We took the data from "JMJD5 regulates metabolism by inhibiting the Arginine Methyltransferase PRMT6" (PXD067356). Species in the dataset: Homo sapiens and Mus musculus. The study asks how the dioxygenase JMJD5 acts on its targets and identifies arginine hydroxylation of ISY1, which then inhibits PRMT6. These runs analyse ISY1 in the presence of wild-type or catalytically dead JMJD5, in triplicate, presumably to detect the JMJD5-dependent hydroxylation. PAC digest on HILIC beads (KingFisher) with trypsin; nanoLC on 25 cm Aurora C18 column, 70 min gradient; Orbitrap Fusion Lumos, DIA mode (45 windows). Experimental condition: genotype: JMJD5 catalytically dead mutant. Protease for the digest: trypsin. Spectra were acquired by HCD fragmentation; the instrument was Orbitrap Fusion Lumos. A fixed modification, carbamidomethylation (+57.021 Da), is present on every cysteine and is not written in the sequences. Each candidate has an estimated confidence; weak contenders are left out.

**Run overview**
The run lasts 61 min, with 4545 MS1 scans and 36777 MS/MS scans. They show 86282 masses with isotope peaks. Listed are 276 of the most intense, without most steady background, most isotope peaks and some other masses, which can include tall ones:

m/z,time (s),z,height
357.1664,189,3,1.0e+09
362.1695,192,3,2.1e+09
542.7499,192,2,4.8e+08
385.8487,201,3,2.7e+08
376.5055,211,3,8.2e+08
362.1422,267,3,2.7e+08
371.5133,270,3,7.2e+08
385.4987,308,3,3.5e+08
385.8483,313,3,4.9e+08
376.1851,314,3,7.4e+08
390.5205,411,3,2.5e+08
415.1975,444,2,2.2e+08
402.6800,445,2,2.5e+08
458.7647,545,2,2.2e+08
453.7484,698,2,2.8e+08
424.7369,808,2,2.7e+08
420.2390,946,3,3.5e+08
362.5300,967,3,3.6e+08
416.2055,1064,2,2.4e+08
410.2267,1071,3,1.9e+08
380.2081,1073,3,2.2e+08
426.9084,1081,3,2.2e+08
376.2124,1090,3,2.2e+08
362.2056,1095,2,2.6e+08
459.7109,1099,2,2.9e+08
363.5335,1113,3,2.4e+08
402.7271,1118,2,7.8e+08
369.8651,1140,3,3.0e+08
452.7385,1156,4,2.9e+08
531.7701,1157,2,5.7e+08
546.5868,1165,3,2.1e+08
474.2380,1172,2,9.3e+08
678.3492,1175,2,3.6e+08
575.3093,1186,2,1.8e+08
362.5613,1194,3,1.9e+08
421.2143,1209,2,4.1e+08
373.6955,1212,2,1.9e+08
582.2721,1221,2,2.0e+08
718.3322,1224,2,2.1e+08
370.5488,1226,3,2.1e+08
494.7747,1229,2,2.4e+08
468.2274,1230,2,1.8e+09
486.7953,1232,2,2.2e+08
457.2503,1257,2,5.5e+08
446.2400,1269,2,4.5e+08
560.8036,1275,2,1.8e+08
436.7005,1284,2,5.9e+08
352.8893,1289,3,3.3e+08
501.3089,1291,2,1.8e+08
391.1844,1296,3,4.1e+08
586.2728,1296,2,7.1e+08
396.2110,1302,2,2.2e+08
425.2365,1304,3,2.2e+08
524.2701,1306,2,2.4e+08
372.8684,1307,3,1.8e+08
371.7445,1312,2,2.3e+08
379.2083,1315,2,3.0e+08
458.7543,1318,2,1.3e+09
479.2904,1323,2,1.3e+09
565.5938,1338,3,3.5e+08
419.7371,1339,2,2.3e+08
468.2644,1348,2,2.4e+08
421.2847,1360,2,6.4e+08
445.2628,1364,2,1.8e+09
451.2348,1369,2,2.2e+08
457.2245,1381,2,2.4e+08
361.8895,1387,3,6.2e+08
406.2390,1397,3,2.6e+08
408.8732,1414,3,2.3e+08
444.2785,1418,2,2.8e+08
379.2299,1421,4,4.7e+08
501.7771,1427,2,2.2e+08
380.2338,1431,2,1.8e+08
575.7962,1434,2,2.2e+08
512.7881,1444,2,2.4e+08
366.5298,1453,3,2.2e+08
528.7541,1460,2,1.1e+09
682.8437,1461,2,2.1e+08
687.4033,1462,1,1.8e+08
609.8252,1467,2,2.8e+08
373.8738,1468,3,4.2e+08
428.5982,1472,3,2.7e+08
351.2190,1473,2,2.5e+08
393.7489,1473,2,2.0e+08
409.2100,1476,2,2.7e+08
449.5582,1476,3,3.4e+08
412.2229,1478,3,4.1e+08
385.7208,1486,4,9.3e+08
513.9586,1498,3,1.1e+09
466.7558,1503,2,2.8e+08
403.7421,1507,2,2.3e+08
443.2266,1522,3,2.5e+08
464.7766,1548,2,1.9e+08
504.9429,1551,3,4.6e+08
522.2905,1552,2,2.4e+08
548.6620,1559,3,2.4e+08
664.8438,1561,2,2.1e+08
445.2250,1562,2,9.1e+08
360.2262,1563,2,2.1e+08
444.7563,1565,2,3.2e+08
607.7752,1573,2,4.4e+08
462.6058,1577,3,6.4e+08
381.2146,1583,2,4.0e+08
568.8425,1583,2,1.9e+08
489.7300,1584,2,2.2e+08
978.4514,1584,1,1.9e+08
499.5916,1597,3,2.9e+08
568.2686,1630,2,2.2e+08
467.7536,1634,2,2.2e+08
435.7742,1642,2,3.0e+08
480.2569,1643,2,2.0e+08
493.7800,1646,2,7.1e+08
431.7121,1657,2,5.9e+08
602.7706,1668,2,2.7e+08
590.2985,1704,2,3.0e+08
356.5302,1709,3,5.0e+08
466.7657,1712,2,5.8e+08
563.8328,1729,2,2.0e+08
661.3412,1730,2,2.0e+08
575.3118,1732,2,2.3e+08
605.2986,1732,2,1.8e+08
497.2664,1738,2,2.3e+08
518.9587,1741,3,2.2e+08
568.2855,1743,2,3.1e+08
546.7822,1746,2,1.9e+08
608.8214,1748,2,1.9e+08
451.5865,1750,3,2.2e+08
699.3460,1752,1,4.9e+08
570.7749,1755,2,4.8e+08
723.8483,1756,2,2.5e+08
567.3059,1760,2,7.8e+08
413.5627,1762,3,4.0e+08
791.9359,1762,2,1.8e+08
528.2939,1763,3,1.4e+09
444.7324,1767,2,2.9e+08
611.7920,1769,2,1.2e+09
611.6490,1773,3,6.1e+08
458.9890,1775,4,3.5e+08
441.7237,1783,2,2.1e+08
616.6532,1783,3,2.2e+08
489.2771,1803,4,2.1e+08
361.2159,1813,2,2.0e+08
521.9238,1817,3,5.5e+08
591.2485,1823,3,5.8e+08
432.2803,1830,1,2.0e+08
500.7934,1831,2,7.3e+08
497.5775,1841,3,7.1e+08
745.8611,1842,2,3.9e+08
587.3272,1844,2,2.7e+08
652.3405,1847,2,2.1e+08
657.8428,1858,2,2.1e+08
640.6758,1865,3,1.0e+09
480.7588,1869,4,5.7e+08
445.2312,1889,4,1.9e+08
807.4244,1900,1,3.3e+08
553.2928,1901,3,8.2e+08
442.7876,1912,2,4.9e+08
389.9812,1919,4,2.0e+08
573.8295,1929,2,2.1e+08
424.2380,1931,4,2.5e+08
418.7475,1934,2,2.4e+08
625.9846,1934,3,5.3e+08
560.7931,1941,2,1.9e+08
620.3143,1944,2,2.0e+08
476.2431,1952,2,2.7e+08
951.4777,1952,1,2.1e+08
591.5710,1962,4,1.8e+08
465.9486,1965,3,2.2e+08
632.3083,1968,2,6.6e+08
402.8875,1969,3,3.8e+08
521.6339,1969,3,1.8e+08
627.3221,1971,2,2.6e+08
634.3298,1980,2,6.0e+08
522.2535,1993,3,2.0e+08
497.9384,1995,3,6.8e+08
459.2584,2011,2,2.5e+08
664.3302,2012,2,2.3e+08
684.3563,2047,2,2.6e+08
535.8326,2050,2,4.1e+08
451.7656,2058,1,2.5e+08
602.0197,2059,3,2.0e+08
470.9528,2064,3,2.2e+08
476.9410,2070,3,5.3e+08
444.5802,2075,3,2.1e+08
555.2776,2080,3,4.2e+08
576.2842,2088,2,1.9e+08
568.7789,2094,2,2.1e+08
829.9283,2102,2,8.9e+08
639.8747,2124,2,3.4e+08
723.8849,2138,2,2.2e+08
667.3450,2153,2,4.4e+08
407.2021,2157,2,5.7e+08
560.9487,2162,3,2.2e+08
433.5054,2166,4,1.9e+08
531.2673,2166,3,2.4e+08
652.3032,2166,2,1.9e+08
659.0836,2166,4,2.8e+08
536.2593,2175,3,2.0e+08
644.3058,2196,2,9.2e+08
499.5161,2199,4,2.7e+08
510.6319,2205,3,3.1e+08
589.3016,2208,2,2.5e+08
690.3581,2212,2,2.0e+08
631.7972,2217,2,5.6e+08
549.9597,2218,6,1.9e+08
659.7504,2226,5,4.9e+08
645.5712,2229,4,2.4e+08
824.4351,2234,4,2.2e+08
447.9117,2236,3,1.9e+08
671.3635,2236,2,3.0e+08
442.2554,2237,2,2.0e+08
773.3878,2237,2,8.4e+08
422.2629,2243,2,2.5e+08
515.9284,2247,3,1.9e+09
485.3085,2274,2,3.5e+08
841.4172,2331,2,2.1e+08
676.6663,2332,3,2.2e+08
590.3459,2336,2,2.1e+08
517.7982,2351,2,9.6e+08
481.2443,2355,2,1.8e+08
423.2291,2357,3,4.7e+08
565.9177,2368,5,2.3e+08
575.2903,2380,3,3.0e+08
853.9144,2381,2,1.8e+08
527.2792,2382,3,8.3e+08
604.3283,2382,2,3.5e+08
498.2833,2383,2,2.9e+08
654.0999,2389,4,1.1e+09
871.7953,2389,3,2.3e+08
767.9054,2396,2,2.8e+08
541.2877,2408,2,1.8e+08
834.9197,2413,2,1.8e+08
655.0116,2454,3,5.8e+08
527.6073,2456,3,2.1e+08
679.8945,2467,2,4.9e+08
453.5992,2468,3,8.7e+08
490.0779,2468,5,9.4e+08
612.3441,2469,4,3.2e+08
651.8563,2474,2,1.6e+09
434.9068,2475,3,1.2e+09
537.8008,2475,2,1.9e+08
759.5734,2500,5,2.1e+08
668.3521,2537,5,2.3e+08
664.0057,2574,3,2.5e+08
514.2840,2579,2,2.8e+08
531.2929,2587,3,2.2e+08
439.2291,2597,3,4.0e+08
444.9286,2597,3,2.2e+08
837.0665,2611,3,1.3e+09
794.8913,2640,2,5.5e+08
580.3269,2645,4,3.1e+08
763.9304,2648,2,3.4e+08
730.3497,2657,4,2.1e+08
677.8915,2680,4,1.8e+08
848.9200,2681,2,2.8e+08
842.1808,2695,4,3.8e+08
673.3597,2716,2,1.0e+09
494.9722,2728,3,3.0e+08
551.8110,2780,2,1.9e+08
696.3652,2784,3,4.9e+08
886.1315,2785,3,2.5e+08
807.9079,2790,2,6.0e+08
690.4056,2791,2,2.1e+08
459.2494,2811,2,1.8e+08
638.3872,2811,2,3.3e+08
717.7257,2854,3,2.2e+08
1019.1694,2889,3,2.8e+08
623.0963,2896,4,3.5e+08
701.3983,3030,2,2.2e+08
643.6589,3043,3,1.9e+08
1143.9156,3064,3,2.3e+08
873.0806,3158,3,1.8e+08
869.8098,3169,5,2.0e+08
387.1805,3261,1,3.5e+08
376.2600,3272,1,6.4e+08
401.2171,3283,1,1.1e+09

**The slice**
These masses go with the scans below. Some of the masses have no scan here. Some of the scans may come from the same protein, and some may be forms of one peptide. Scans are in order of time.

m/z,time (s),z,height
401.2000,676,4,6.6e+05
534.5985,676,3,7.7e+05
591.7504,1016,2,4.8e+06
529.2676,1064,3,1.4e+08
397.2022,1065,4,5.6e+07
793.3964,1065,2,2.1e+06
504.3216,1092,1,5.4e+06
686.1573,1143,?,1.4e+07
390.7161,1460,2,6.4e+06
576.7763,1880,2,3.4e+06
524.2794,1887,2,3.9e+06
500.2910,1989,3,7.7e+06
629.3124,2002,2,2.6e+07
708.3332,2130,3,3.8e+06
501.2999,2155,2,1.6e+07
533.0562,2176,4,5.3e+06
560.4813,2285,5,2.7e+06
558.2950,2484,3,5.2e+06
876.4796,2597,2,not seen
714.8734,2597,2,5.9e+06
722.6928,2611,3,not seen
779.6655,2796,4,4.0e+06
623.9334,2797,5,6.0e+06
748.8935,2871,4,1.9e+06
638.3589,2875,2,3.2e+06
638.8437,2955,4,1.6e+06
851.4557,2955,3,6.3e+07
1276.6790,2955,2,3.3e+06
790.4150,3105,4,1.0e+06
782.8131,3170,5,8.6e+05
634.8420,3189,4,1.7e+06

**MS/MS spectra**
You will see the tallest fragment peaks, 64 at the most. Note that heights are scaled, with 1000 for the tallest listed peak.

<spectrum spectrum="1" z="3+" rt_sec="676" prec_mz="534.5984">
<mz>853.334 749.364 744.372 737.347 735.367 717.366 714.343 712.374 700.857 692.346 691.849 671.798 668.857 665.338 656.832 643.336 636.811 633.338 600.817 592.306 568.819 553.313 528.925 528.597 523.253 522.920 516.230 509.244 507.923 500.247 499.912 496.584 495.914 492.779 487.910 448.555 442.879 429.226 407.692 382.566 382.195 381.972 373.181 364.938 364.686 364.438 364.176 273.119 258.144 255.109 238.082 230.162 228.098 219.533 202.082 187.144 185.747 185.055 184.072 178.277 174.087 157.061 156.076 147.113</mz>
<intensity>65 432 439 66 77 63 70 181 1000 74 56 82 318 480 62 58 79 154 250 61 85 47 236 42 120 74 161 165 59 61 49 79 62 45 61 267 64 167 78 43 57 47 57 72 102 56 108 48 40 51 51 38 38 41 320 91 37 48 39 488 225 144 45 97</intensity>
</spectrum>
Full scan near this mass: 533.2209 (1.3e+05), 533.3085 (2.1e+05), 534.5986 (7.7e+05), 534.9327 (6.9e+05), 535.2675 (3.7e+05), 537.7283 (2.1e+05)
Candidate: NSAESEGM[Oxidation]RRAHIK
Estimated confidence: high
Could also be: none close
From: Xaa-Pro aminopeptidase 1 (XPNPEP1, Q9NQW7)
Peak labels: 700.857 is y12++, 665.338 is y11++, 744.372 is y13++, 202.082 is b2, 668.857 is y12-CH4SO++, 600.817 is y10++, 528.925 is parent-NH3+++, 174.087 is a2, 712.374 is y13-CH4SO++, 633.338 is y11-CH4SO++, 147.113 is y1, 568.819 is y10-CH4SO++, 671.798 is b12++, 496.584 is y13+++, 735.367 is y13-H2O++, 692.346 is y12-NH3++, 592.306 is y10-NH3++, 691.849 is y12-H2O++, 255.109 is b3-H2O, 185.055 is b2-NH3, 273.119 is b3, 492.779 is y8++, 528.597 is parent-H2O+++, 184.072 is b2-H2O

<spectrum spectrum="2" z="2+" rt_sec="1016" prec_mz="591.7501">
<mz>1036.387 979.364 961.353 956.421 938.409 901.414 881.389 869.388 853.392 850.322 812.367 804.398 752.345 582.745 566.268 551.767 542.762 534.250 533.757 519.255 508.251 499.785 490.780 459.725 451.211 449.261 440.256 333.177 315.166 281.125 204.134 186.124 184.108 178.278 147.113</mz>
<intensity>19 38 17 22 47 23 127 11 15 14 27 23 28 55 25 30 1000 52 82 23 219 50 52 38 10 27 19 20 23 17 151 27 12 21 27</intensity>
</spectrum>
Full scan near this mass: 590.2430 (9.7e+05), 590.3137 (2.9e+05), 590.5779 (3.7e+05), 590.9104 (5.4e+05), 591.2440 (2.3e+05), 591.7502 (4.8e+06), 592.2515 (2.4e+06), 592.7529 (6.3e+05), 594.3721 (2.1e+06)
Candidate: S[Phospho]PNREWEGK
Estimated confidence: high
Could also be: none close
From: Nuclear receptor co-repressor 1 (Ncor1, Q3UV08, Mus musculus)
Peak labels: 542.762 is parent-H3PO4++, 508.251 is y8++, 204.134 is y2, 881.389 is b7-H3PO4, 582.745 is parent-H2O++, 938.409 is b8-H3PO4, 979.364 is b7, 459.725 is y7++, 752.345 is b6-H3PO4, 186.124 is y2-H2O, 147.113 is y1, 812.367 is internal PNREWE, 566.268 is b5-H3PO4, 901.414 is y7-NH3, 804.398 is y6, 315.166 is y3-H2O, 519.255 is y4, 333.177 is y3, 1036.387 is b8, 281.125 is b3-H3PO4, 961.353 is b7-H2O, 850.322 is b6, 451.211 is y7-NH3++

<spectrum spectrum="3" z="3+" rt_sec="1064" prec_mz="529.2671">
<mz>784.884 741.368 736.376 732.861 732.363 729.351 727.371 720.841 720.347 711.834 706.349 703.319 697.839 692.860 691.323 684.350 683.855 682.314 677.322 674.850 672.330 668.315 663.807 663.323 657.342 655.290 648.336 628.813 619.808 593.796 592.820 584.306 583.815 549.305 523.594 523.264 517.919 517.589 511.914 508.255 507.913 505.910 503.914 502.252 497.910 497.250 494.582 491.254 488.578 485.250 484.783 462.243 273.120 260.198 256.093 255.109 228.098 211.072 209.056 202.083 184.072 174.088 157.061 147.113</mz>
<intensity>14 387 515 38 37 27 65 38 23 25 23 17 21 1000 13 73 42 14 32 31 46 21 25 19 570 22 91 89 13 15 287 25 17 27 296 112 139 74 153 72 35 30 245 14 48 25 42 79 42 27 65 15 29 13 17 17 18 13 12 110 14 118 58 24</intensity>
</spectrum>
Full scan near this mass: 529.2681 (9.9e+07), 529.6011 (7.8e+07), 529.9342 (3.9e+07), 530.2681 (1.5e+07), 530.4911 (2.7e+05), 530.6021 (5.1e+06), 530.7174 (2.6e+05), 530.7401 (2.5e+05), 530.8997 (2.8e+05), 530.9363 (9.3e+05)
Against scan 1, this peptide measures about 15.99 Da lighter. Shared peaks include that scan's b2, b3 and y1. Moved by the same mass, divided by the ion's charge: scan 1's b12++ to 663.807, y8++ to 484.783, y10++ to 592.820, y11++ to 657.342, y12++ to 692.860.
Candidate: NSAESEGMRRAHIK
Estimated confidence: high
Could also be: none close
From: Xaa-Pro aminopeptidase 1 (XPNPEP1, Q9NQW7)
Peak labels: 692.860 is y12++, 657.342 is y11++, 736.376 is y13++, 523.594 is parent-NH3+++, 592.820 is y10++, 174.088 is a2, 523.264 is parent-H2O+++, 202.083 is b2, 648.336 is y11-H2O++, 491.254 is y13+++, 684.350 is y12-NH3++, 727.371 is y13-H2O++, 484.783 is y8++, 683.855 is y12-H2O++, 273.120 is b3, 549.305 is y9++, 711.834 is b13-NH3++, 584.306 is y10-NH3++, 663.807 is b12++, 147.113 is y1, 720.347 is b13++, 655.290 is b12-NH3++, 583.815 is y10-H2O++, 256.093 is b3-NH3, 255.109 is b3-H2O, 462.243 is y12+++, 184.072 is b2-H2O, 260.198 is y2

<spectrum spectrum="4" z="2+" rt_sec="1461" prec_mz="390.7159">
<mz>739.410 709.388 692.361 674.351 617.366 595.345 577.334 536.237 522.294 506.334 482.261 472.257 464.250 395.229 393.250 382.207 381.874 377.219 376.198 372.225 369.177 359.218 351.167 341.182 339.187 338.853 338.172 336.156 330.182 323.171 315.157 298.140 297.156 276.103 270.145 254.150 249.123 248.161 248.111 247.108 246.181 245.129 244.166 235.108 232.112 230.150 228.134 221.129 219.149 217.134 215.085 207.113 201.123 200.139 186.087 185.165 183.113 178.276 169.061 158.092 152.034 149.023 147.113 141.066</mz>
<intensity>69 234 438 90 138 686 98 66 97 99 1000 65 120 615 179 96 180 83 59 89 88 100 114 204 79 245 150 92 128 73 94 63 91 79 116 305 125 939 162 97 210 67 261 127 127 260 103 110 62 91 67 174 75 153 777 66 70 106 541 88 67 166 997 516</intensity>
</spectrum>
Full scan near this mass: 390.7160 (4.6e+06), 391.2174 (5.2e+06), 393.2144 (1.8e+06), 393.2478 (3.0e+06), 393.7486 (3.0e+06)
Candidate: ANLSFTK
Estimated confidence: high
Could also be: none close
From: Intermembrane lipid transfer protein VPS13B (VPS13B, Q7Z7G8)
Peak labels: 482.261 is y4, 147.113 is y1, 248.161 is y2, 186.087 is b2, 595.345 is y5, 395.229 is y3, 169.061 is b2-NH3, 692.361 is y6-NH3, 230.150 is y2-H2O, 709.388 is y6, 207.113 is internal SF-CO, 200.139 is internal NL-CO, 235.108 is internal SF, 249.123 is internal FT, 464.250 is y4-H2O, 221.129 is internal FT-CO, 228.134 is internal NL, 577.334 is y5-H2O, 382.207 is parent-NH3++, 336.156 is internal SFT, 158.092 is a2, 369.177 is b4-NH3, 377.219 is y3-H2O, 201.123 is internal LS, 183.113 is internal LS-H2O

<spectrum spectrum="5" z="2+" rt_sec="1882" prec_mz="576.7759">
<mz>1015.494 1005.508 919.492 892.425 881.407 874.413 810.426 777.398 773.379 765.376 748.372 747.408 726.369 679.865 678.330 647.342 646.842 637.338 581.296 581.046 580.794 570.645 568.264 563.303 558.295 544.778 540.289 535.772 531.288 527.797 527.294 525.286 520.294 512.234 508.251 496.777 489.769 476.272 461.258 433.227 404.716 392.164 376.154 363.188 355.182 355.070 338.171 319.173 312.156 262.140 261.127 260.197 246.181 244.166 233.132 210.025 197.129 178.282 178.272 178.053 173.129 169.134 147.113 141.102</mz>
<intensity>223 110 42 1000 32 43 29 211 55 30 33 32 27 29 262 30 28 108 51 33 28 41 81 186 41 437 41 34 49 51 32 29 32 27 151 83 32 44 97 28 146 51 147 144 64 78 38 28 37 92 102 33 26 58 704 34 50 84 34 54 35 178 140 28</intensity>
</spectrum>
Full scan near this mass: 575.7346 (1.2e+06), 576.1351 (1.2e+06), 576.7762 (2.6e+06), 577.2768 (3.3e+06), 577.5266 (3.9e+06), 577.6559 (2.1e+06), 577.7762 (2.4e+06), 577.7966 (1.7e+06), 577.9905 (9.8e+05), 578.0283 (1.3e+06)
Candidate: M[Oxidation]IDVDSLTDK
Estimated confidence: high
Could also be: none close
From: Xaa-Pro aminopeptidase 1 (XPNPEP1, Q9NQW7)
Peak labels: 892.425 is y8, 233.132 is a2, 544.778 is parent-CH4SO++, 678.330 is y6, 777.398 is y7, 563.303 is y5, 376.154 is b3, 363.188 is y3, 147.113 is y1, 1005.508 is y9, 261.127 is b2, 262.140 is y2, 568.264 is parent-NH3++, 197.129 is b2-CH4SO, 476.272 is y4, 874.413 is y8-H2O, 312.156 is b3-CH4SO, 726.369 is b7-CH4SO

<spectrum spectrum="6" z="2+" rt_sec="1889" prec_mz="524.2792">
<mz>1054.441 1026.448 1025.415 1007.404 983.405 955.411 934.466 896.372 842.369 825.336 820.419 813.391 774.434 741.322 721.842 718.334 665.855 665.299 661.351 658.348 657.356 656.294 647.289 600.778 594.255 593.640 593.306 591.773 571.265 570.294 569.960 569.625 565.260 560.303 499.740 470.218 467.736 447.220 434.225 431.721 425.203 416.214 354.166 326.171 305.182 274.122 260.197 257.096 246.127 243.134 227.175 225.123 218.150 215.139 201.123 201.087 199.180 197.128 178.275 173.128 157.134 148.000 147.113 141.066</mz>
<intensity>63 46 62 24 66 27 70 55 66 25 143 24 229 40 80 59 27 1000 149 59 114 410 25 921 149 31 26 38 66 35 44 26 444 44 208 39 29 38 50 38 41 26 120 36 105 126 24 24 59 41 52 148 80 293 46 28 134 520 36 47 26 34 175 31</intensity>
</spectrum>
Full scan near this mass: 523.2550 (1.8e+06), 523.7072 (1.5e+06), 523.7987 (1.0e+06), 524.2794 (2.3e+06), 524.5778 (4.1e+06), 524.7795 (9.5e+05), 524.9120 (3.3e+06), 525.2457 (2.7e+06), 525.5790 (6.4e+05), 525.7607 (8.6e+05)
Candidate: LCITLNEGK
Estimated confidence: fairly high
Could also be: none close
From: Intermembrane lipid transfer protein VPS13B (VPS13B, Q7Z7G8)
Peak labels: 774.434 is y7, 147.113 is y1, 661.351 is y6, 274.122 is b2, 934.466 is y8, 246.127 is a2, 560.303 is y5, 447.220 is y4, 467.736 is y8++
Looks chimeric with: ELEAMRTFCESAK, charge 3, m/z 524.58; its peaks: 218.150 is y2, 243.134 is b2, 305.182 is y3, 434.225 is y4, 594.255 is y5, 741.322 is y6, 842.369 is y7

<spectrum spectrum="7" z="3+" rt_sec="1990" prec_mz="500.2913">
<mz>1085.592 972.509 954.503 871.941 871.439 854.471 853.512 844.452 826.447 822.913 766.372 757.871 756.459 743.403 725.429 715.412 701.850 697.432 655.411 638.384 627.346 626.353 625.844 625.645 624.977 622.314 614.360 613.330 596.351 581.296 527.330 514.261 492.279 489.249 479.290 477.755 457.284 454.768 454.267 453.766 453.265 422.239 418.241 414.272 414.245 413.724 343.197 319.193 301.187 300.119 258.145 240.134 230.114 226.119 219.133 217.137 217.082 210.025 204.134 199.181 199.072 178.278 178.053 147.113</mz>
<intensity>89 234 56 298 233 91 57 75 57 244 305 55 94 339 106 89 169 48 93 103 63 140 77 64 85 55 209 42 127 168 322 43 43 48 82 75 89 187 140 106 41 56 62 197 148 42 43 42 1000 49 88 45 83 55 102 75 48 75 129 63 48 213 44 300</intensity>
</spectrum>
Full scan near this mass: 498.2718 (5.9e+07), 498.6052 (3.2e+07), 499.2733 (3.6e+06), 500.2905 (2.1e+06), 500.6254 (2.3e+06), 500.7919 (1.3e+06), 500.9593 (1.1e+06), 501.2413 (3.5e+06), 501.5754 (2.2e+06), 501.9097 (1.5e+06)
Candidate: RSLGLSETQIIPGK
Estimated confidence: high
Could also be: none close
From: Intermembrane lipid transfer protein VPS13B (VPS13B, Q7Z7G8)
Peak labels: 301.187 is y3, 743.403 is b7, 527.330 is b5, 147.113 is y1, 972.509 is b9, 614.360 is b6, 414.272 is y4, 414.245 is b4, 204.134 is y2, 596.351 is b6-H2O, 638.384 is y6-NH3, 756.459 is y7, 655.411 is y6, 715.412 is a7, 1085.592 is b10, 258.145 is internal SLG, 230.114 is internal TQ, 844.452 is b8, 477.755 is b9-H2O++, 826.447 is b8-H2O, 954.503 is b9-H2O, 217.082 is internal SE, 199.072 is internal SE-H2O, 240.134 is internal SLG-H2O, 343.197 is internal TQI, 413.724 is b8-H2O++

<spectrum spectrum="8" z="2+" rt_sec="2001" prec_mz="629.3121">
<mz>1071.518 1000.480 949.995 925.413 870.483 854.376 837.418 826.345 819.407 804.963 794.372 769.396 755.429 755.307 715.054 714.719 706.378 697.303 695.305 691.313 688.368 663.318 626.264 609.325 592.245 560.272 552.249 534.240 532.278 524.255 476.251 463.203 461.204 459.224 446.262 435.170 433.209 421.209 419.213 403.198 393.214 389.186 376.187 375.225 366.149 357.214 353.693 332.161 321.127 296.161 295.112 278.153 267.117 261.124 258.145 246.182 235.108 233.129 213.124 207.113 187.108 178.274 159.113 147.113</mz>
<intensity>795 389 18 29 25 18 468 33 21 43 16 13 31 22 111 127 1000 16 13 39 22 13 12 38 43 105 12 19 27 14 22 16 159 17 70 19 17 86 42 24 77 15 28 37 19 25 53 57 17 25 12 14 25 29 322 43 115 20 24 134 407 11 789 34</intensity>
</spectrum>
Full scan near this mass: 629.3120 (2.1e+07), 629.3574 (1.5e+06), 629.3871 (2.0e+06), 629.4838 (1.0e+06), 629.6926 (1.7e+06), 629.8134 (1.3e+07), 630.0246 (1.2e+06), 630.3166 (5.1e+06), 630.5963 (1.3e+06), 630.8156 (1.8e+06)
Candidate: SVAYMPYAEVK
Estimated confidence: high
Could also be: none close
From: Nuclear receptor co-repressor 1 (Ncor1, Q3UV08, Mus musculus)
Peak labels: 706.378 is y6, 1071.518 is y9, 159.113 is a2, 837.418 is y7, 187.108 is b2, 1000.480 is y8, 258.145 is b3, 461.204 is internal PYAE, 207.113 is internal AY-CO, 235.108 is internal AY, 560.272 is internal PYAEV, 421.209 is b4, 393.214 is a4, 446.262 is y4, 332.161 is internal PYA, 353.693 is y6++, 246.182 is y2, 419.213 is y7++, 609.325 is y5, 375.225 is y3, 147.113 is y1, 261.124 is internal PY, 296.161 is y5-H2O++, 357.214 is y3-H2O, 267.117 is internal YM-CO, 403.198 is b4-H2O, 688.368 is y6-H2O, 819.407 is y7-H2O, 233.129 is internal PY-CO, 534.240 is b5-H2O, 366.149 is internal AYM, 463.203 is internal AYMP, 524.255 is a5, 295.112 is internal YM, 552.249 is b5

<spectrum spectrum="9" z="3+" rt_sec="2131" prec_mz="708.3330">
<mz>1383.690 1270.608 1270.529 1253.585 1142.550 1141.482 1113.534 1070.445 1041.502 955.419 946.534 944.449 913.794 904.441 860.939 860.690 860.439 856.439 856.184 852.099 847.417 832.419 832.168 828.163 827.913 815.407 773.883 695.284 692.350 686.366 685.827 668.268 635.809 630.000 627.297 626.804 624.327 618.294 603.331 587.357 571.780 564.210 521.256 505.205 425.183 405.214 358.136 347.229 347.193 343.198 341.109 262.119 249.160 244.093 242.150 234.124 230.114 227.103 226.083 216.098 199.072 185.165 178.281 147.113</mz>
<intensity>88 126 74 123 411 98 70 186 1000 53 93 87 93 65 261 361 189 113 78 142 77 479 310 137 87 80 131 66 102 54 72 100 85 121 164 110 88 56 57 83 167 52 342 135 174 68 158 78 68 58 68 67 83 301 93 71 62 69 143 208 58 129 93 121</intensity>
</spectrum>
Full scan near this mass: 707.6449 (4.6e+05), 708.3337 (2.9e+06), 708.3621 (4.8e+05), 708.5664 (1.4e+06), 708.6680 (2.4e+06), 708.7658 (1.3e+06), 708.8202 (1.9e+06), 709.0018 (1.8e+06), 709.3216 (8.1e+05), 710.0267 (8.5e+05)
Candidate: unidentified

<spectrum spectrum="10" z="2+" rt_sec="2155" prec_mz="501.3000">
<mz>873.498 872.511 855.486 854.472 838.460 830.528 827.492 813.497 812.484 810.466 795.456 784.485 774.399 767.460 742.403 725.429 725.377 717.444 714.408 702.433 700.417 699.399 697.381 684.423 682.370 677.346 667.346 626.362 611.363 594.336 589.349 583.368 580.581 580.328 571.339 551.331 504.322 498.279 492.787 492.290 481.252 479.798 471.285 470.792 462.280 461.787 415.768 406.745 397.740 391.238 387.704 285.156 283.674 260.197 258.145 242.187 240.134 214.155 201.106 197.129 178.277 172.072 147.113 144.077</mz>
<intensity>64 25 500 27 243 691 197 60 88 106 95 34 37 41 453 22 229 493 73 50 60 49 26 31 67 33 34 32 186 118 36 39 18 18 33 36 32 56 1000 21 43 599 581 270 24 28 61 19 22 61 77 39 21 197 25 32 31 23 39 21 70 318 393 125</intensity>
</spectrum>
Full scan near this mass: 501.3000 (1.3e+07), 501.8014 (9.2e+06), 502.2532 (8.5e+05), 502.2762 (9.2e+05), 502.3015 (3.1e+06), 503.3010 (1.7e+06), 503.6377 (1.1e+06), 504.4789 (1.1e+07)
Candidate: [Carbamyl]-QLGRIMLK
Estimated confidence: fairly high
Could also be: none close
From: Small nuclear ribonucleoprotein E (SNRPE, P62304)
Peak labels: 492.787 is parent-NH3++, 830.528 is y7, 855.486 is b7, 717.444 is y6, 742.403 is b6, 147.113 is y1, 172.072 is b1, 838.460 is b7-NH3, 725.377 is b6-NH3, 260.197 is y2, 827.492 is a7, 611.363 is b5, 144.077 is a1, 594.336 is b5-NH3, 714.408 is a6, 391.238 is y3, 415.768 is y7++, 813.497 is y7-NH3, 700.417 is y6-NH3, 498.279 is b4, 481.252 is b4-NH3, 583.368 is a5, 285.156 is b2, 504.322 is y4, 242.187 is y2-H2O, 492.290 is parent-H2O++

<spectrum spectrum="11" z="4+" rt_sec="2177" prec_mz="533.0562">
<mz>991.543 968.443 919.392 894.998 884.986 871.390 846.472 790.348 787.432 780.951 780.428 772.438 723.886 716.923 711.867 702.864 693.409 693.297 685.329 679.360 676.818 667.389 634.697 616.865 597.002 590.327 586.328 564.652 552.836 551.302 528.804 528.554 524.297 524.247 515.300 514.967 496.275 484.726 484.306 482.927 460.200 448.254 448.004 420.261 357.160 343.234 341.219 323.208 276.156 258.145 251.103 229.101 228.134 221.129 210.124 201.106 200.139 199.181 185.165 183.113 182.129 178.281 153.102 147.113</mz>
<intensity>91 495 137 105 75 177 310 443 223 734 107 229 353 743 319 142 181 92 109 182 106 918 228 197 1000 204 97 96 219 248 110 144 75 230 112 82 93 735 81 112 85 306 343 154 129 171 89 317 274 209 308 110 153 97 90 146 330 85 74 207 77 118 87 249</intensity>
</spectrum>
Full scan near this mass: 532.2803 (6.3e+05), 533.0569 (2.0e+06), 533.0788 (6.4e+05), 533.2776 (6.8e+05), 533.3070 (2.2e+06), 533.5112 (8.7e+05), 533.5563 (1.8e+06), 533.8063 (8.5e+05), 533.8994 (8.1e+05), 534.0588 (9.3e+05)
Candidate: QVLPMQVTQHARALVNPVK
Estimated confidence: high
Could also be: none close
From: Intermembrane lipid transfer protein VPS13B (VPS13B, Q7Z7G8)
Peak labels: 597.002 is y16+++, 667.389 is y12++, 716.923 is y13++, 780.951 is y14++, 448.004 is y16++++, 200.139 is a2, 323.208 is y9+++, 846.472 is y15++, 448.254 is y16++++ M+1, 147.113 is y1, 551.302 is b5-H2O, 772.438 is y14-NH3++, 634.697 is y17+++, 787.432 is b14++, 552.836 is y10++, 616.865 is y11++, 679.360 is b6-H2O, 343.234 is y3, 420.261 is b4-H2O, 228.134 is b2, 201.106 is internal PM-CO, 528.554 is parent-H2O++++, 357.160 is internal PMQ, 229.101 is internal PM, 528.804 is parent-NH3++++, 685.329 is internal PMQVTQ, 894.998 is y16++, 564.652 is y15+++, 210.124 is b2-H2O, 341.219 is b3, 484.306 is y9++, 884.986 is b16-H2O++

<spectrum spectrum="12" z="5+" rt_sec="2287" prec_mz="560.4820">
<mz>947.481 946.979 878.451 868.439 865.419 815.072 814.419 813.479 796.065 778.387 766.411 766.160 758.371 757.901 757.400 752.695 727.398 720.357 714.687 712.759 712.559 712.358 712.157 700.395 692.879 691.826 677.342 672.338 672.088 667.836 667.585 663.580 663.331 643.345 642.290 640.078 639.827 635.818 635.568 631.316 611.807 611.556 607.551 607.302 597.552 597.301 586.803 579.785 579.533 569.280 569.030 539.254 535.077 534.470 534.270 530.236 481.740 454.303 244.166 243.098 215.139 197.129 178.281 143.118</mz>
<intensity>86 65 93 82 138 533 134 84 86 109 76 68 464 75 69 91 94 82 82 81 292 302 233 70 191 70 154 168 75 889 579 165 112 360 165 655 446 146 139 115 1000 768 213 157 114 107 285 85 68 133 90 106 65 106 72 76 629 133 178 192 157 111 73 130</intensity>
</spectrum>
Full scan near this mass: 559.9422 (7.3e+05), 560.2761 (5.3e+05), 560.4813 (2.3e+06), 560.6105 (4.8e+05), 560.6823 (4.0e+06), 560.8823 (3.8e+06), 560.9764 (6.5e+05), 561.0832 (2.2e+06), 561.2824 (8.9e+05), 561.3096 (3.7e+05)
Candidate: [Acetyl]-AELGLNEHHQNEVINYMRFARSK
Estimated confidence: high
Could also be: none close
From: Leucine zipper transcription factor-like protein 1 (LZTFL1, Q9NQ48)
Peak labels: 815.072 is y20+++, 758.371 is y18+++, 643.345 is y10++, 586.803 is y9++, 243.098 is b2, 692.879 is y11++, 677.342 is y16+++, 814.419 is y13++, 878.451 is y14++, 796.065 is y19+++, 947.481 is y15++ M+1, 720.357 is y17+++, 757.901 is y12++ M+1, 757.400 is y12++, 946.979 is y15++

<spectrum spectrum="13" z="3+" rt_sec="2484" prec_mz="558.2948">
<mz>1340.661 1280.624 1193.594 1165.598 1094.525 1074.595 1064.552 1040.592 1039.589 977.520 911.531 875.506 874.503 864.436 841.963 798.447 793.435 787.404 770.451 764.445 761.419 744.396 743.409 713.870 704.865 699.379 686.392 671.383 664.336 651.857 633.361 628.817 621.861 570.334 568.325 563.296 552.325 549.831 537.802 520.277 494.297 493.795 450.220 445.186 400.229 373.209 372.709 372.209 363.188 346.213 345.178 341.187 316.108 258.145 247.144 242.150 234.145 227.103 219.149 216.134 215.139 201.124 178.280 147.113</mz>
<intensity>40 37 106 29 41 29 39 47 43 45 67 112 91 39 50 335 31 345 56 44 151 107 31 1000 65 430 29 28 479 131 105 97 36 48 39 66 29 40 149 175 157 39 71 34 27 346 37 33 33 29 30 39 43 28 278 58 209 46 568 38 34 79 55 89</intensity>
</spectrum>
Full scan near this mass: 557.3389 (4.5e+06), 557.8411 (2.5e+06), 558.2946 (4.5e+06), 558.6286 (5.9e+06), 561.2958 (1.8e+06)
Candidate: VFVAFREFNLSESK
Estimated confidence: high
Could also be: none close
From: Intermembrane lipid transfer protein VPS13B (VPS13B, Q7Z7G8)
Peak labels: 713.870 is y12++, 219.149 is a2, 664.336 is y11++, 787.404 is y13++, 247.144 is b2, 234.145 is y2, 628.817 is y10++, 147.113 is y1, 201.124 is internal LS, 450.220 is y4, 704.865 is y12-H2O++, 216.134 is y2-H2O, 363.188 is y3, 345.178 is y3-H2O, 346.213 is b3
Looks chimeric with: ARALGTEVIQLFPEK, charge 3, m/z 557.98; its peaks: 373.209 is y3, 520.277 is y4, 570.334 is b6, 633.361 is y5, 699.379 is b7, 761.419 is y6, 798.447 is b8, 874.503 is y7, 911.531 is b9, 1039.589 is b10

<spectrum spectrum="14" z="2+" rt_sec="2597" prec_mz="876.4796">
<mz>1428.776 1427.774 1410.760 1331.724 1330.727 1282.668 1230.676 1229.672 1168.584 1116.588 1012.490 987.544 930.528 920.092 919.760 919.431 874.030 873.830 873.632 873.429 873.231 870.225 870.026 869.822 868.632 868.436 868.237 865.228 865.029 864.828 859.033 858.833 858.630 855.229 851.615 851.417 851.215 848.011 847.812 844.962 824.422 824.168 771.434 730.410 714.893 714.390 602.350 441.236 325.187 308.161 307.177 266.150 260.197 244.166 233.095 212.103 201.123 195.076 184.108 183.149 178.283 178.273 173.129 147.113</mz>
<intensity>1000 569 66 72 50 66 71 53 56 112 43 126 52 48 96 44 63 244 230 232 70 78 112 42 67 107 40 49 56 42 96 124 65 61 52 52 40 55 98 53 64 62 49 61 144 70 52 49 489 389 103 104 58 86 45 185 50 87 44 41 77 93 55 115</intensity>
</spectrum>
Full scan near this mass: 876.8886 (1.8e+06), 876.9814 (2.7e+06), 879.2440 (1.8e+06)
Candidate: NPLPTLEGSIQNVELK
Estimated confidence: high
Could also be: none close
From: Intermembrane lipid transfer protein VPS13B (VPS13B, Q7Z7G8)
Peak labels: 1427.774 is y13, 325.187 is b3, 308.161 is b3-NH3, 212.103 is b2, 987.544 is y9, 147.113 is y1, 1116.588 is y10, 307.177 is b3-H2O, 195.076 is b2-NH3, 1331.724 is y12 M+1, 1230.676 is y11 M+1, 714.390 is y13++, 1410.760 is y13-NH3, 730.410 is y6, 260.197 is y2, 1229.672 is y11, 930.528 is y8, 602.350 is y5, 1330.727 is y12, 441.236 is internal PTLE, 184.108 is a2

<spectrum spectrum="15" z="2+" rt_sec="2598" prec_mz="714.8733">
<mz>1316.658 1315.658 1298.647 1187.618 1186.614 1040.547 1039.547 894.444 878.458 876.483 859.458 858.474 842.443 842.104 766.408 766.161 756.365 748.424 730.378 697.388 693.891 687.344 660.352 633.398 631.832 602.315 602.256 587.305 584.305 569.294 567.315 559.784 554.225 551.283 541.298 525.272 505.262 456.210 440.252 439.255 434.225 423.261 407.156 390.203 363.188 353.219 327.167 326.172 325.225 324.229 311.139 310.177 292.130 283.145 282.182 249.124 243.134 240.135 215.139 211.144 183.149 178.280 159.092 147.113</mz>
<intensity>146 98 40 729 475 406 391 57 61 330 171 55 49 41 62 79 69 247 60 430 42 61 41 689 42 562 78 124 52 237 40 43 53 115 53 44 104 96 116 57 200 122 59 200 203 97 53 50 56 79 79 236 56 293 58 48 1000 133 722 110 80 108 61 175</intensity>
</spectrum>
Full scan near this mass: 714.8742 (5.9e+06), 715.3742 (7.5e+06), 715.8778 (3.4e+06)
Candidate: IEFYQDPLLYK
Estimated confidence: high
Could also be: none close
From: Intermembrane lipid transfer protein VPS13B (VPS13B, Q7Z7G8)
Peak labels: 243.134 is b2, 215.139 is a2, 633.398 is y5, 1186.614 is y9, 1040.547 is y8 M+1, 1039.547 is y8, 876.483 is y7, 283.145 is internal FY-CO, 748.424 is y6, 310.177 is y2, 390.203 is b3, 147.113 is y1, 859.458 is y7-NH3, 1316.658 is y10 M+1, 423.261 is y3, 211.144 is internal PL, 1315.658 is y10, 183.149 is internal PL-CO, 311.139 is internal FY, 324.229 is internal PLL, 407.156 is internal YQD, 439.255 is internal DPLL, 292.130 is internal YQ, 858.474 is y7-H2O, 554.225 is internal FYQD, 326.172 is internal DPL

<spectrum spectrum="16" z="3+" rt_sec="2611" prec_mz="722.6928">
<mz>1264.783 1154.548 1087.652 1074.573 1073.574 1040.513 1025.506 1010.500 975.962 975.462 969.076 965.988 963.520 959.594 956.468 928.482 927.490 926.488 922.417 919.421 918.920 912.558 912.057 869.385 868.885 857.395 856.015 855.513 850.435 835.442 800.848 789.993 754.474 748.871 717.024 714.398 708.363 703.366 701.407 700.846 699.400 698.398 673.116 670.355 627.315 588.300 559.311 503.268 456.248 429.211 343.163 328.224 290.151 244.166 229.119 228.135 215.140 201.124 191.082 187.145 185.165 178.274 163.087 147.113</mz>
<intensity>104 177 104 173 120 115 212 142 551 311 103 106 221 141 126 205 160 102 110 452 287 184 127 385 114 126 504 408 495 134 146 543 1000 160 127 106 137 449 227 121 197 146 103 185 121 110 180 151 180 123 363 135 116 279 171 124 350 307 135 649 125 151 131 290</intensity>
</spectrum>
Candidate: TNNVLQPGESYLFGSPSDIK
Estimated confidence: fairly high
Could also be: none close
From: DNA polymerase theta (POLQ, O75417)
Peak labels: 850.435 is y8, 703.366 is y7, 147.113 is y1, 963.520 is y9, 670.355 is b6, 559.311 is y5, 748.871 is y14++, 717.024 is parent-NH3+++, 429.211 is b4, 1040.513 is b10

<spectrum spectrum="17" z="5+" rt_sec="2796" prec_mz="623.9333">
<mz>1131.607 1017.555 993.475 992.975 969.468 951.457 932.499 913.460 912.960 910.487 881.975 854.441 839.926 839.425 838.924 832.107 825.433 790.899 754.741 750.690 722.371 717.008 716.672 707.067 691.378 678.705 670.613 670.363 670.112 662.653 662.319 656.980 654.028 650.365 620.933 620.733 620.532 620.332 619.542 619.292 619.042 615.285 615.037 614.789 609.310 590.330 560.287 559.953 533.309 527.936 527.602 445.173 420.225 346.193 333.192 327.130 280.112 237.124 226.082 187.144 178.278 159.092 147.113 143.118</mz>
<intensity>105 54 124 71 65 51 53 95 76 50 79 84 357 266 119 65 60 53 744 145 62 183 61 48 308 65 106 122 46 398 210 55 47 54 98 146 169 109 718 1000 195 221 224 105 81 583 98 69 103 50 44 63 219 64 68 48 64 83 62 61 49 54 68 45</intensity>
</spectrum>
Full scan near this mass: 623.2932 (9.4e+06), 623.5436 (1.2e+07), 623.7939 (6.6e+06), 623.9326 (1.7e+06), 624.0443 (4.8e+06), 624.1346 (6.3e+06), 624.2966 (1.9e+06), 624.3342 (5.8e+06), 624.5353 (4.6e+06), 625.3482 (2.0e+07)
Candidate: IWTDRPERPCKPLLTLGLDYTGISWK
Estimated confidence: fairly high
Could also be: none close
From: Xaa-Pro aminopeptidase 1 (XPNPEP1, Q9NQW7)
Peak labels: 754.741 is b19+++, 590.330 is y5, 691.378 is y6, 420.225 is y3, 620.532 is parent-NH3^5, 620.733 is parent-NH3^5 M+1, 620.332 is parent-H2O^5, 1131.607 is b19++, 533.309 is y4, 620.933 is parent-NH3^5 M+2, 854.441 is y7, 881.975 is b14++, 147.113 is y1, 333.192 is y2, 678.705 is b17+++, 969.468 is y8, 346.193 is y6++, 825.433 is b13++, 1017.555 is b17++, 159.092 is W immonium, 932.499 is b15++, 951.457 is y8-H2O

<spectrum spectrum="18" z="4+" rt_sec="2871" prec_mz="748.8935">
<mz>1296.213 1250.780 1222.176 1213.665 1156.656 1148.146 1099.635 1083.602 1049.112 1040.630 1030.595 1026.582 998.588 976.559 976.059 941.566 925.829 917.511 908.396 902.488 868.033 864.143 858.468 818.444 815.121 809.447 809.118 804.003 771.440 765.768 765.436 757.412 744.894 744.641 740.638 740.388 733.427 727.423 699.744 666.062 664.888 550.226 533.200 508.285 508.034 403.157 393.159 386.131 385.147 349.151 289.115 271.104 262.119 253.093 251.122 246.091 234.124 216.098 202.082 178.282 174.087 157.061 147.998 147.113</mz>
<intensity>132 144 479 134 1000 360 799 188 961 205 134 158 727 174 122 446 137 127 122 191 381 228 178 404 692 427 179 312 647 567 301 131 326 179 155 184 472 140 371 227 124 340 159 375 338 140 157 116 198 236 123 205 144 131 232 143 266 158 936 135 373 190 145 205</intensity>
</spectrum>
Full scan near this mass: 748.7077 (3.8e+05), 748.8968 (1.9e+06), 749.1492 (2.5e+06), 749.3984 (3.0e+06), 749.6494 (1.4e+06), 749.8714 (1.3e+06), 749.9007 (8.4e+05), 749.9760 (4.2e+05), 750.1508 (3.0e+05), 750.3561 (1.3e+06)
Candidate: NSSNFMNTTNFQSLRPLPSIRILVDK
Estimated confidence: fairly high
Could also be: none close
From: Intermembrane lipid transfer protein VPS13B (VPS13B, Q7Z7G8)
Peak labels: 1156.656 is y20++, 1049.112 is y18++, 202.082 is b2, 1099.635 is y19++, 998.588 is y17++, 815.121 is y21+++, 771.440 is y20+++, 1222.176 is y21++, 733.427 is y19+++, 941.566 is y16++, 868.033 is y15++, 174.087 is a2, 699.744 is y18+++, 1148.146 is y20-NH3++, 550.226 is b5, 744.894 is parent-NH3++++ M+1, 804.003 is y14++, 234.124 is internal NF-CO, 349.151 is internal SNF, 864.143 is y22+++, 666.062 is y17+++, 147.113 is y1, 271.104 is b3-H2O, 385.147 is b4-H2O, 744.641 is parent-NH3++++, 533.200 is b5-NH3, 216.098 is internal NT, 393.159 is internal NFM, 262.119 is internal NF, 1250.780 is y11, 246.091 is internal MN, 403.157 is b4, 1213.665 is y21-NH3++, 289.115 is b3, 386.131 is b4-NH3

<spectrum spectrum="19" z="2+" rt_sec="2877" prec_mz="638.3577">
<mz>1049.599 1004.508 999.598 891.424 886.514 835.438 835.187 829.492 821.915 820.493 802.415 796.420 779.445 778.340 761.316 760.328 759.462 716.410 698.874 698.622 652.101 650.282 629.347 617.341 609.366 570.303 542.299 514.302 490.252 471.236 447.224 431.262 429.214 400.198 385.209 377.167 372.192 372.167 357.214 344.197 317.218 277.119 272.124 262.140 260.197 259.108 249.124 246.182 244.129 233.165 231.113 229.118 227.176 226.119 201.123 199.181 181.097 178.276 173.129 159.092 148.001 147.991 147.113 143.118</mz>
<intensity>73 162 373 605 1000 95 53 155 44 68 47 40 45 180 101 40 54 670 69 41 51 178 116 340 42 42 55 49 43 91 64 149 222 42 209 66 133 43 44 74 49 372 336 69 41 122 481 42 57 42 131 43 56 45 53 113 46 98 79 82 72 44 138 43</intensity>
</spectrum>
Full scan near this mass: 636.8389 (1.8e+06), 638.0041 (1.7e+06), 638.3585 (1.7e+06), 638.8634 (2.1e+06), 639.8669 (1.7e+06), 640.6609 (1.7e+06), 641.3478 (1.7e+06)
Candidate: EFIGIVWNAVK
Estimated confidence: high
Could also be: none close
From: Intermembrane lipid transfer protein VPS13B (VPS13B, Q7Z7G8)
Peak labels: 886.514 is y8, 716.410 is y6, 249.124 is a2, 999.598 is y9, 277.119 is b2, 617.341 is y5, 429.214 is b4-H2O, 829.492 is y7, 431.262 is y4, 147.113 is y1, 372.192 is b3-H2O, 259.108 is b2-H2O, 471.236 is internal VWNA, 159.092 is W immonium, 447.224 is b4, 542.299 is b5-H2O, 317.218 is y3, 372.167 is internal WNA, 246.182 is y2, 400.198 is internal VWN

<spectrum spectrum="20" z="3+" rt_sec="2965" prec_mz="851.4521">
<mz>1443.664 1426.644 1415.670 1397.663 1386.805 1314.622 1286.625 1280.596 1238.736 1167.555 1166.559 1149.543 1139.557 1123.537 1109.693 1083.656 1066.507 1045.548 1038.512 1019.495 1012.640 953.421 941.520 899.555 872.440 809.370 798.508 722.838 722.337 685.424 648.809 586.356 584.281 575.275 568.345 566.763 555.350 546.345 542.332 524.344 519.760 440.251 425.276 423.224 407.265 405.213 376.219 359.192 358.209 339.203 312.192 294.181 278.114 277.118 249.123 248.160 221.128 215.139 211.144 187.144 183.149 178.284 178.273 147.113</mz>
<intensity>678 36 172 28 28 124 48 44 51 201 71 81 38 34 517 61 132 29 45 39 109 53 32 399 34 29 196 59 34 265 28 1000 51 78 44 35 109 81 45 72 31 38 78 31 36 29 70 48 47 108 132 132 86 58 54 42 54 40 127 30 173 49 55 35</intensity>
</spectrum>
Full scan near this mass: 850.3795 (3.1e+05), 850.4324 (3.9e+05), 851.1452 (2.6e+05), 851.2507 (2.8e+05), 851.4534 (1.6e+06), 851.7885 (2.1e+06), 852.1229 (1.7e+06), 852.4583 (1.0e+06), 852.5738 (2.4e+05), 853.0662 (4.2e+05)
Candidate: YNFNNRGSLTFEPLTLVPIQTK
Estimated confidence: high
Could also be: none close
From: Xaa-Pro aminopeptidase 1 (XPNPEP1, Q9NQW7)
Peak labels: 586.356 is y5, 1443.664 is b12, 1109.693 is y10, 899.555 is y8, 685.424 is y6, 1167.555 is b10, 798.508 is y7, 183.149 is internal PL-CO, 1415.670 is a12, 1066.507 is b9, 294.181 is internal PLT-H2O, 312.192 is internal PLT, 211.144 is internal PL, 1314.622 is b11, 555.350 is y10++, 1012.640 is y9, 339.203 is internal PIQ, 278.114 is b2, 546.345 is y10-H2O++, 1149.543 is b10-H2O, 425.276 is internal PLTL, 575.275 is b10-H2O++, 524.344 is internal PLTLV, 376.219 is y3, 722.838 is b12++ M+1, 277.118 is internal FE, 249.123 is internal TF, 221.128 is internal TF-CO, 953.421 is b8, 1238.736 is y11, 584.281 is b10++, 359.192 is y3-NH3, 1286.625 is a11, 358.209 is y3-H2O, 1038.512 is a9, 568.345 is y5-H2O, 248.160 is y2, 215.139 is internal LT, 1139.557 is a10, 440.251 is internal PIQT, 1426.644 is b12-NH3, 147.113 is y1, 722.337 is b12++, 187.144 is internal LT-CO, 809.370 is b6, 648.809 is b11-H2O++

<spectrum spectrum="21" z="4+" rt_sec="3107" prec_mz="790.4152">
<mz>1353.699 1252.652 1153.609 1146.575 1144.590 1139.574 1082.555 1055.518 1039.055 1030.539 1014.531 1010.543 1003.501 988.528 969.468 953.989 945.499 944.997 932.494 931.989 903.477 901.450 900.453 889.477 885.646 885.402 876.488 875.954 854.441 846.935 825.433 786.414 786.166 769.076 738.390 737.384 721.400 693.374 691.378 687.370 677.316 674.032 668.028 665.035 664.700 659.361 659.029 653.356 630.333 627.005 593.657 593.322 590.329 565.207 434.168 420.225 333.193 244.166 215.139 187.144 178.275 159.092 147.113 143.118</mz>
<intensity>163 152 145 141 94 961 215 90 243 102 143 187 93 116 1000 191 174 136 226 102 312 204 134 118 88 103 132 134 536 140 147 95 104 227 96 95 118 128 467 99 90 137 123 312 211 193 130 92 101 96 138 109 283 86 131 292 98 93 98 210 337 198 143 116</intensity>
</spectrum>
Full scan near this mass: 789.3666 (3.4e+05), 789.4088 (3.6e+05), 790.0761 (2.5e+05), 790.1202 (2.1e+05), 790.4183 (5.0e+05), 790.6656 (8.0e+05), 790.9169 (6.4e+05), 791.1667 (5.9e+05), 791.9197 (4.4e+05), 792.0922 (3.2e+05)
Candidate: [Carbamyl]-IWTDRPERPCKPLLTLGLDYTGISWK
Estimated confidence: very low
Could also be: none close
From: Xaa-Pro aminopeptidase 1 (XPNPEP1, Q9NQW7), if the peptide is right
Peak labels: 969.468 is y8, 1139.574 is y10, 854.441 is y7, 691.378 is y6, 903.477 is b14++, 420.225 is y3, 590.329 is y5, 1039.055 is b17++, 769.076 is b19+++, 1082.555 is y9, 187.144 is internal LT-CO, 159.092 is W immonium, 1010.543 is b16++, 945.499 is b15-H2O++ M+1, 1353.699 is y12, 1252.652 is y11, 147.113 is y1, 846.935 is b13++, 674.032 is b16+++, 944.997 is b15-H2O++, 786.166 is parent-NH3++++, 1030.539 is b17-NH3++, 215.139 is internal LT, 333.193 is y2, 786.414 is parent-NH3++++ M+1, 1144.590 is b19-NH3++

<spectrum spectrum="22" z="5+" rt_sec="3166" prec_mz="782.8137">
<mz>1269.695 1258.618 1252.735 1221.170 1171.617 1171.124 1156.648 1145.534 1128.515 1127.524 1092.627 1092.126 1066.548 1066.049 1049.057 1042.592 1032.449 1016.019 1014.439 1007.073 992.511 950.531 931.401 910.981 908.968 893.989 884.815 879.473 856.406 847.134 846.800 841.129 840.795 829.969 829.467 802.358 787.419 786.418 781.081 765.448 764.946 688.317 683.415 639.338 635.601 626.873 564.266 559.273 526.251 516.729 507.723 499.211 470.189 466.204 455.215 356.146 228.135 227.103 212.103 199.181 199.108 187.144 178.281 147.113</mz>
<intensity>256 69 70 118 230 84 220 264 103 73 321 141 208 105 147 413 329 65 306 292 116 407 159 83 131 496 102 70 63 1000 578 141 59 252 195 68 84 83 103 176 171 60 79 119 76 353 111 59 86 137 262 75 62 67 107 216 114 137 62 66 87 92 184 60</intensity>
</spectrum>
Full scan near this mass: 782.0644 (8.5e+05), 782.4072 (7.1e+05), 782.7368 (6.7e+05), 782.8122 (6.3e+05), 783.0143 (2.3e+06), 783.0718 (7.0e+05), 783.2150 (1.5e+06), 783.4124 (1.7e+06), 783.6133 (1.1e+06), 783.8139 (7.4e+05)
Candidate: SDIKDENETILNPEEVALLEEYIPTRHTSVTLLK
Estimated confidence: high
Could also be: none close
From: Intermembrane lipid transfer protein VPS13B (VPS13B, Q7Z7G8)
Peak labels: 847.134 is y22+++ M+1, 846.800 is y22+++, 893.989 is y15++, 1042.592 is y18++, 950.531 is y16++, 626.873 is y11++, 1032.449 is b9, 1092.627 is y19++ M+1, 1014.439 is b9-H2O, 1007.073 is y17++, 1145.534 is b10, 507.723 is b9-H2O++, 1269.695 is y22++, 829.969 is y14++ M+1, 1156.648 is y20++, 356.146 is internal PEE, 829.467 is y14++, 765.448 is y13++ M+1, 764.946 is y13++, 931.401 is b8, 1092.126 is y19++, 516.729 is b9++, 227.103 is internal PE, 639.338 is internal PEEVAL, 1221.170 is y21++, 228.135 is internal LN, 564.266 is b10-H2O++, 455.215 is internal PEEV, 1128.515 is b10-NH3, 884.815 is y23+++, 187.144 is y3++, 199.108 is internal PT, 526.251 is internal PEEVA, 683.415 is y12++, 1127.524 is b10-H2O, 1252.735 is y11, 1258.618 is b11, 802.358 is b7, 466.204 is b8++, 470.189 is internal NPEE, 212.103 is internal NP, 147.113 is y1, 688.317 is b6, 559.273 is b5

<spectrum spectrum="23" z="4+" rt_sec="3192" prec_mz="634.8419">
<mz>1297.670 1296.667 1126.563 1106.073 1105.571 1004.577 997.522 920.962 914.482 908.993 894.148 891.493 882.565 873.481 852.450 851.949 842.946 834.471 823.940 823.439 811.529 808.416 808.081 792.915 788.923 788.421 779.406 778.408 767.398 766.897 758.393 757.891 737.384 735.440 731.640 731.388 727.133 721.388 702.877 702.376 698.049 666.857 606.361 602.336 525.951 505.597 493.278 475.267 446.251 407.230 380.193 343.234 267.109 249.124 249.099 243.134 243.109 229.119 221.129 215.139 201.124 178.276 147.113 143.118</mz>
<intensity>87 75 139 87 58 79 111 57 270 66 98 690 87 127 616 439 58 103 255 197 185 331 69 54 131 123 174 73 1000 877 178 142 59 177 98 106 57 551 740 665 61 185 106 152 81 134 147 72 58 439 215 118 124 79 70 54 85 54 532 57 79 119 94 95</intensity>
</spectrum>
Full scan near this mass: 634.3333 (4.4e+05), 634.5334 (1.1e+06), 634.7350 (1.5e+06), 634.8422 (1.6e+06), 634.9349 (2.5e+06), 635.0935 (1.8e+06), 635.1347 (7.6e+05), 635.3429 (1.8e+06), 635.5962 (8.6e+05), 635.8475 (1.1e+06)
Candidate: EHLLLDLGLEAEYRIQVHPYK
Estimated confidence: high
Could also be: none close
From: Xaa-Pro aminopeptidase 1 (XPNPEP1, Q9NQW7)
Peak labels: 767.398 is y12++ M+1, 766.897 is y12++, 702.877 is y11++ M+1, 891.493 is b8, 702.376 is y11++, 852.450 is y14++ M+1, 721.388 is b6, 851.949 is y14++, 407.230 is y3, 823.940 is y13++ M+1, 380.193 is b3, 823.439 is y13++, 666.857 is y10++, 758.393 is y12-H2O++ M+1, 602.336 is y9++, 493.278 is b4, 757.891 is y12-H2O++, 873.481 is b8-H2O, 267.109 is b2, 606.361 is b5, 834.471 is b7, 147.113 is y1, 1004.577 is b9, 201.124 is internal LD-CO, 475.267 is b4-H2O, 249.099 is b2-H2O, 446.251 is b8++, 842.946 is y14-H2O++, 215.139 is internal LE-CO, 229.119 is internal LD, 243.134 is internal LE

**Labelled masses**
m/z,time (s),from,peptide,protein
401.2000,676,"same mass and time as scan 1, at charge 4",NSAESEGM[Oxidation]RRAHIK,XPNPEP1
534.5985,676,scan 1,NSAESEGM[Oxidation]RRAHIK,XPNPEP1
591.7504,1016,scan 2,S[Phospho]PNREWEGK,Ncor1
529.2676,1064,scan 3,NSAESEGMRRAHIK,XPNPEP1
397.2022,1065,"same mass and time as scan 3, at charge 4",NSAESEGMRRAHIK,XPNPEP1
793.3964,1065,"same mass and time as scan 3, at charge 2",NSAESEGMRRAHIK,XPNPEP1
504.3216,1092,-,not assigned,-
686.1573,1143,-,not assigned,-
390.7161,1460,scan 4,ANLSFTK,VPS13B
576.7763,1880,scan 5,M[Oxidation]IDVDSLTDK,XPNPEP1
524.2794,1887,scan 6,LCITLNEGK,VPS13B
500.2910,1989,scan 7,RSLGLSETQIIPGK,VPS13B
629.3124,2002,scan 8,SVAYMPYAEVK,Ncor1
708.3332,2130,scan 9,not assigned,-
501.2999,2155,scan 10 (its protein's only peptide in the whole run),[Carbamyl]-QLGRIMLK,SNRPE (rests on one peptide)
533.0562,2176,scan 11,QVLPMQVTQHARALVNPVK,VPS13B
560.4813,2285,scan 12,[Acetyl]-AELGLNEHHQNEVINYMRFARSK,LZTFL1
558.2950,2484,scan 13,VFVAFREFNLSESK,VPS13B
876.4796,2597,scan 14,NPLPTLEGSIQNVELK,VPS13B
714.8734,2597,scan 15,IEFYQDPLLYK,VPS13B
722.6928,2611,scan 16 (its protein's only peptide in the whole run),TNNVLQPGESYLFGSPSDIK,POLQ (rests on one peptide)
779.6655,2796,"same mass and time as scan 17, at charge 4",IWTDRPERPCKPLLTLGLDYTGISWK,XPNPEP1
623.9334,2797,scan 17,IWTDRPERPCKPLLTLGLDYTGISWK,XPNPEP1
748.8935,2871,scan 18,NSSNFMNTTNFQSLRPLPSIRILVDK,VPS13B
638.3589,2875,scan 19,EFIGIVWNAVK,VPS13B
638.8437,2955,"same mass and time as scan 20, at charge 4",YNFNNRGSLTFEPLTLVPIQTK,XPNPEP1
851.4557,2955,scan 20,YNFNNRGSLTFEPLTLVPIQTK,XPNPEP1
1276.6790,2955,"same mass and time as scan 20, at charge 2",YNFNNRGSLTFEPLTLVPIQTK,XPNPEP1
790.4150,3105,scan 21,[Carbamyl]-IWTDRPERPCKPLLTLGLDYTGISWK (only a guess),"XPNPEP1, if the peptide is right"
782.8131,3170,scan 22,SDIKDENETILNPEEVALLEEYIPTRHTSVTLLK,VPS13B
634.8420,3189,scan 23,EHLLLDLGLEAEYRIQVHPYK,XPNPEP1

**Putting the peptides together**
- Scans 1, 3, 5, 17, 20 and 23: 5 peptides of Xaa-Pro aminopeptidase 1 (XPNPEP1, Q9NQW7). These scans cover residues 154-179, 249-269, 323-336 and 549-580 of its 623 residues. Scan 21 may belong here too.
- Scans 2 and 8: 2 peptides of Nuclear receptor co-repressor 1 (Ncor1, Q3UV08, Mus musculus). These scans cover residues 602-621 of its 993 residues.
- Scans 4, 6, 7, 11, 13, 14, 15, 18, 19 and 22: 10 peptides of Intermembrane lipid transfer protein VPS13B (VPS13B, Q7Z7G8). These scans cover residues 221-231, 614-647, 672-697, 844-859, 1055-1065, 2053-2059, 2389-2402, 2864-2877, 3505-3513 and 3566-3584 of its 4022 residues.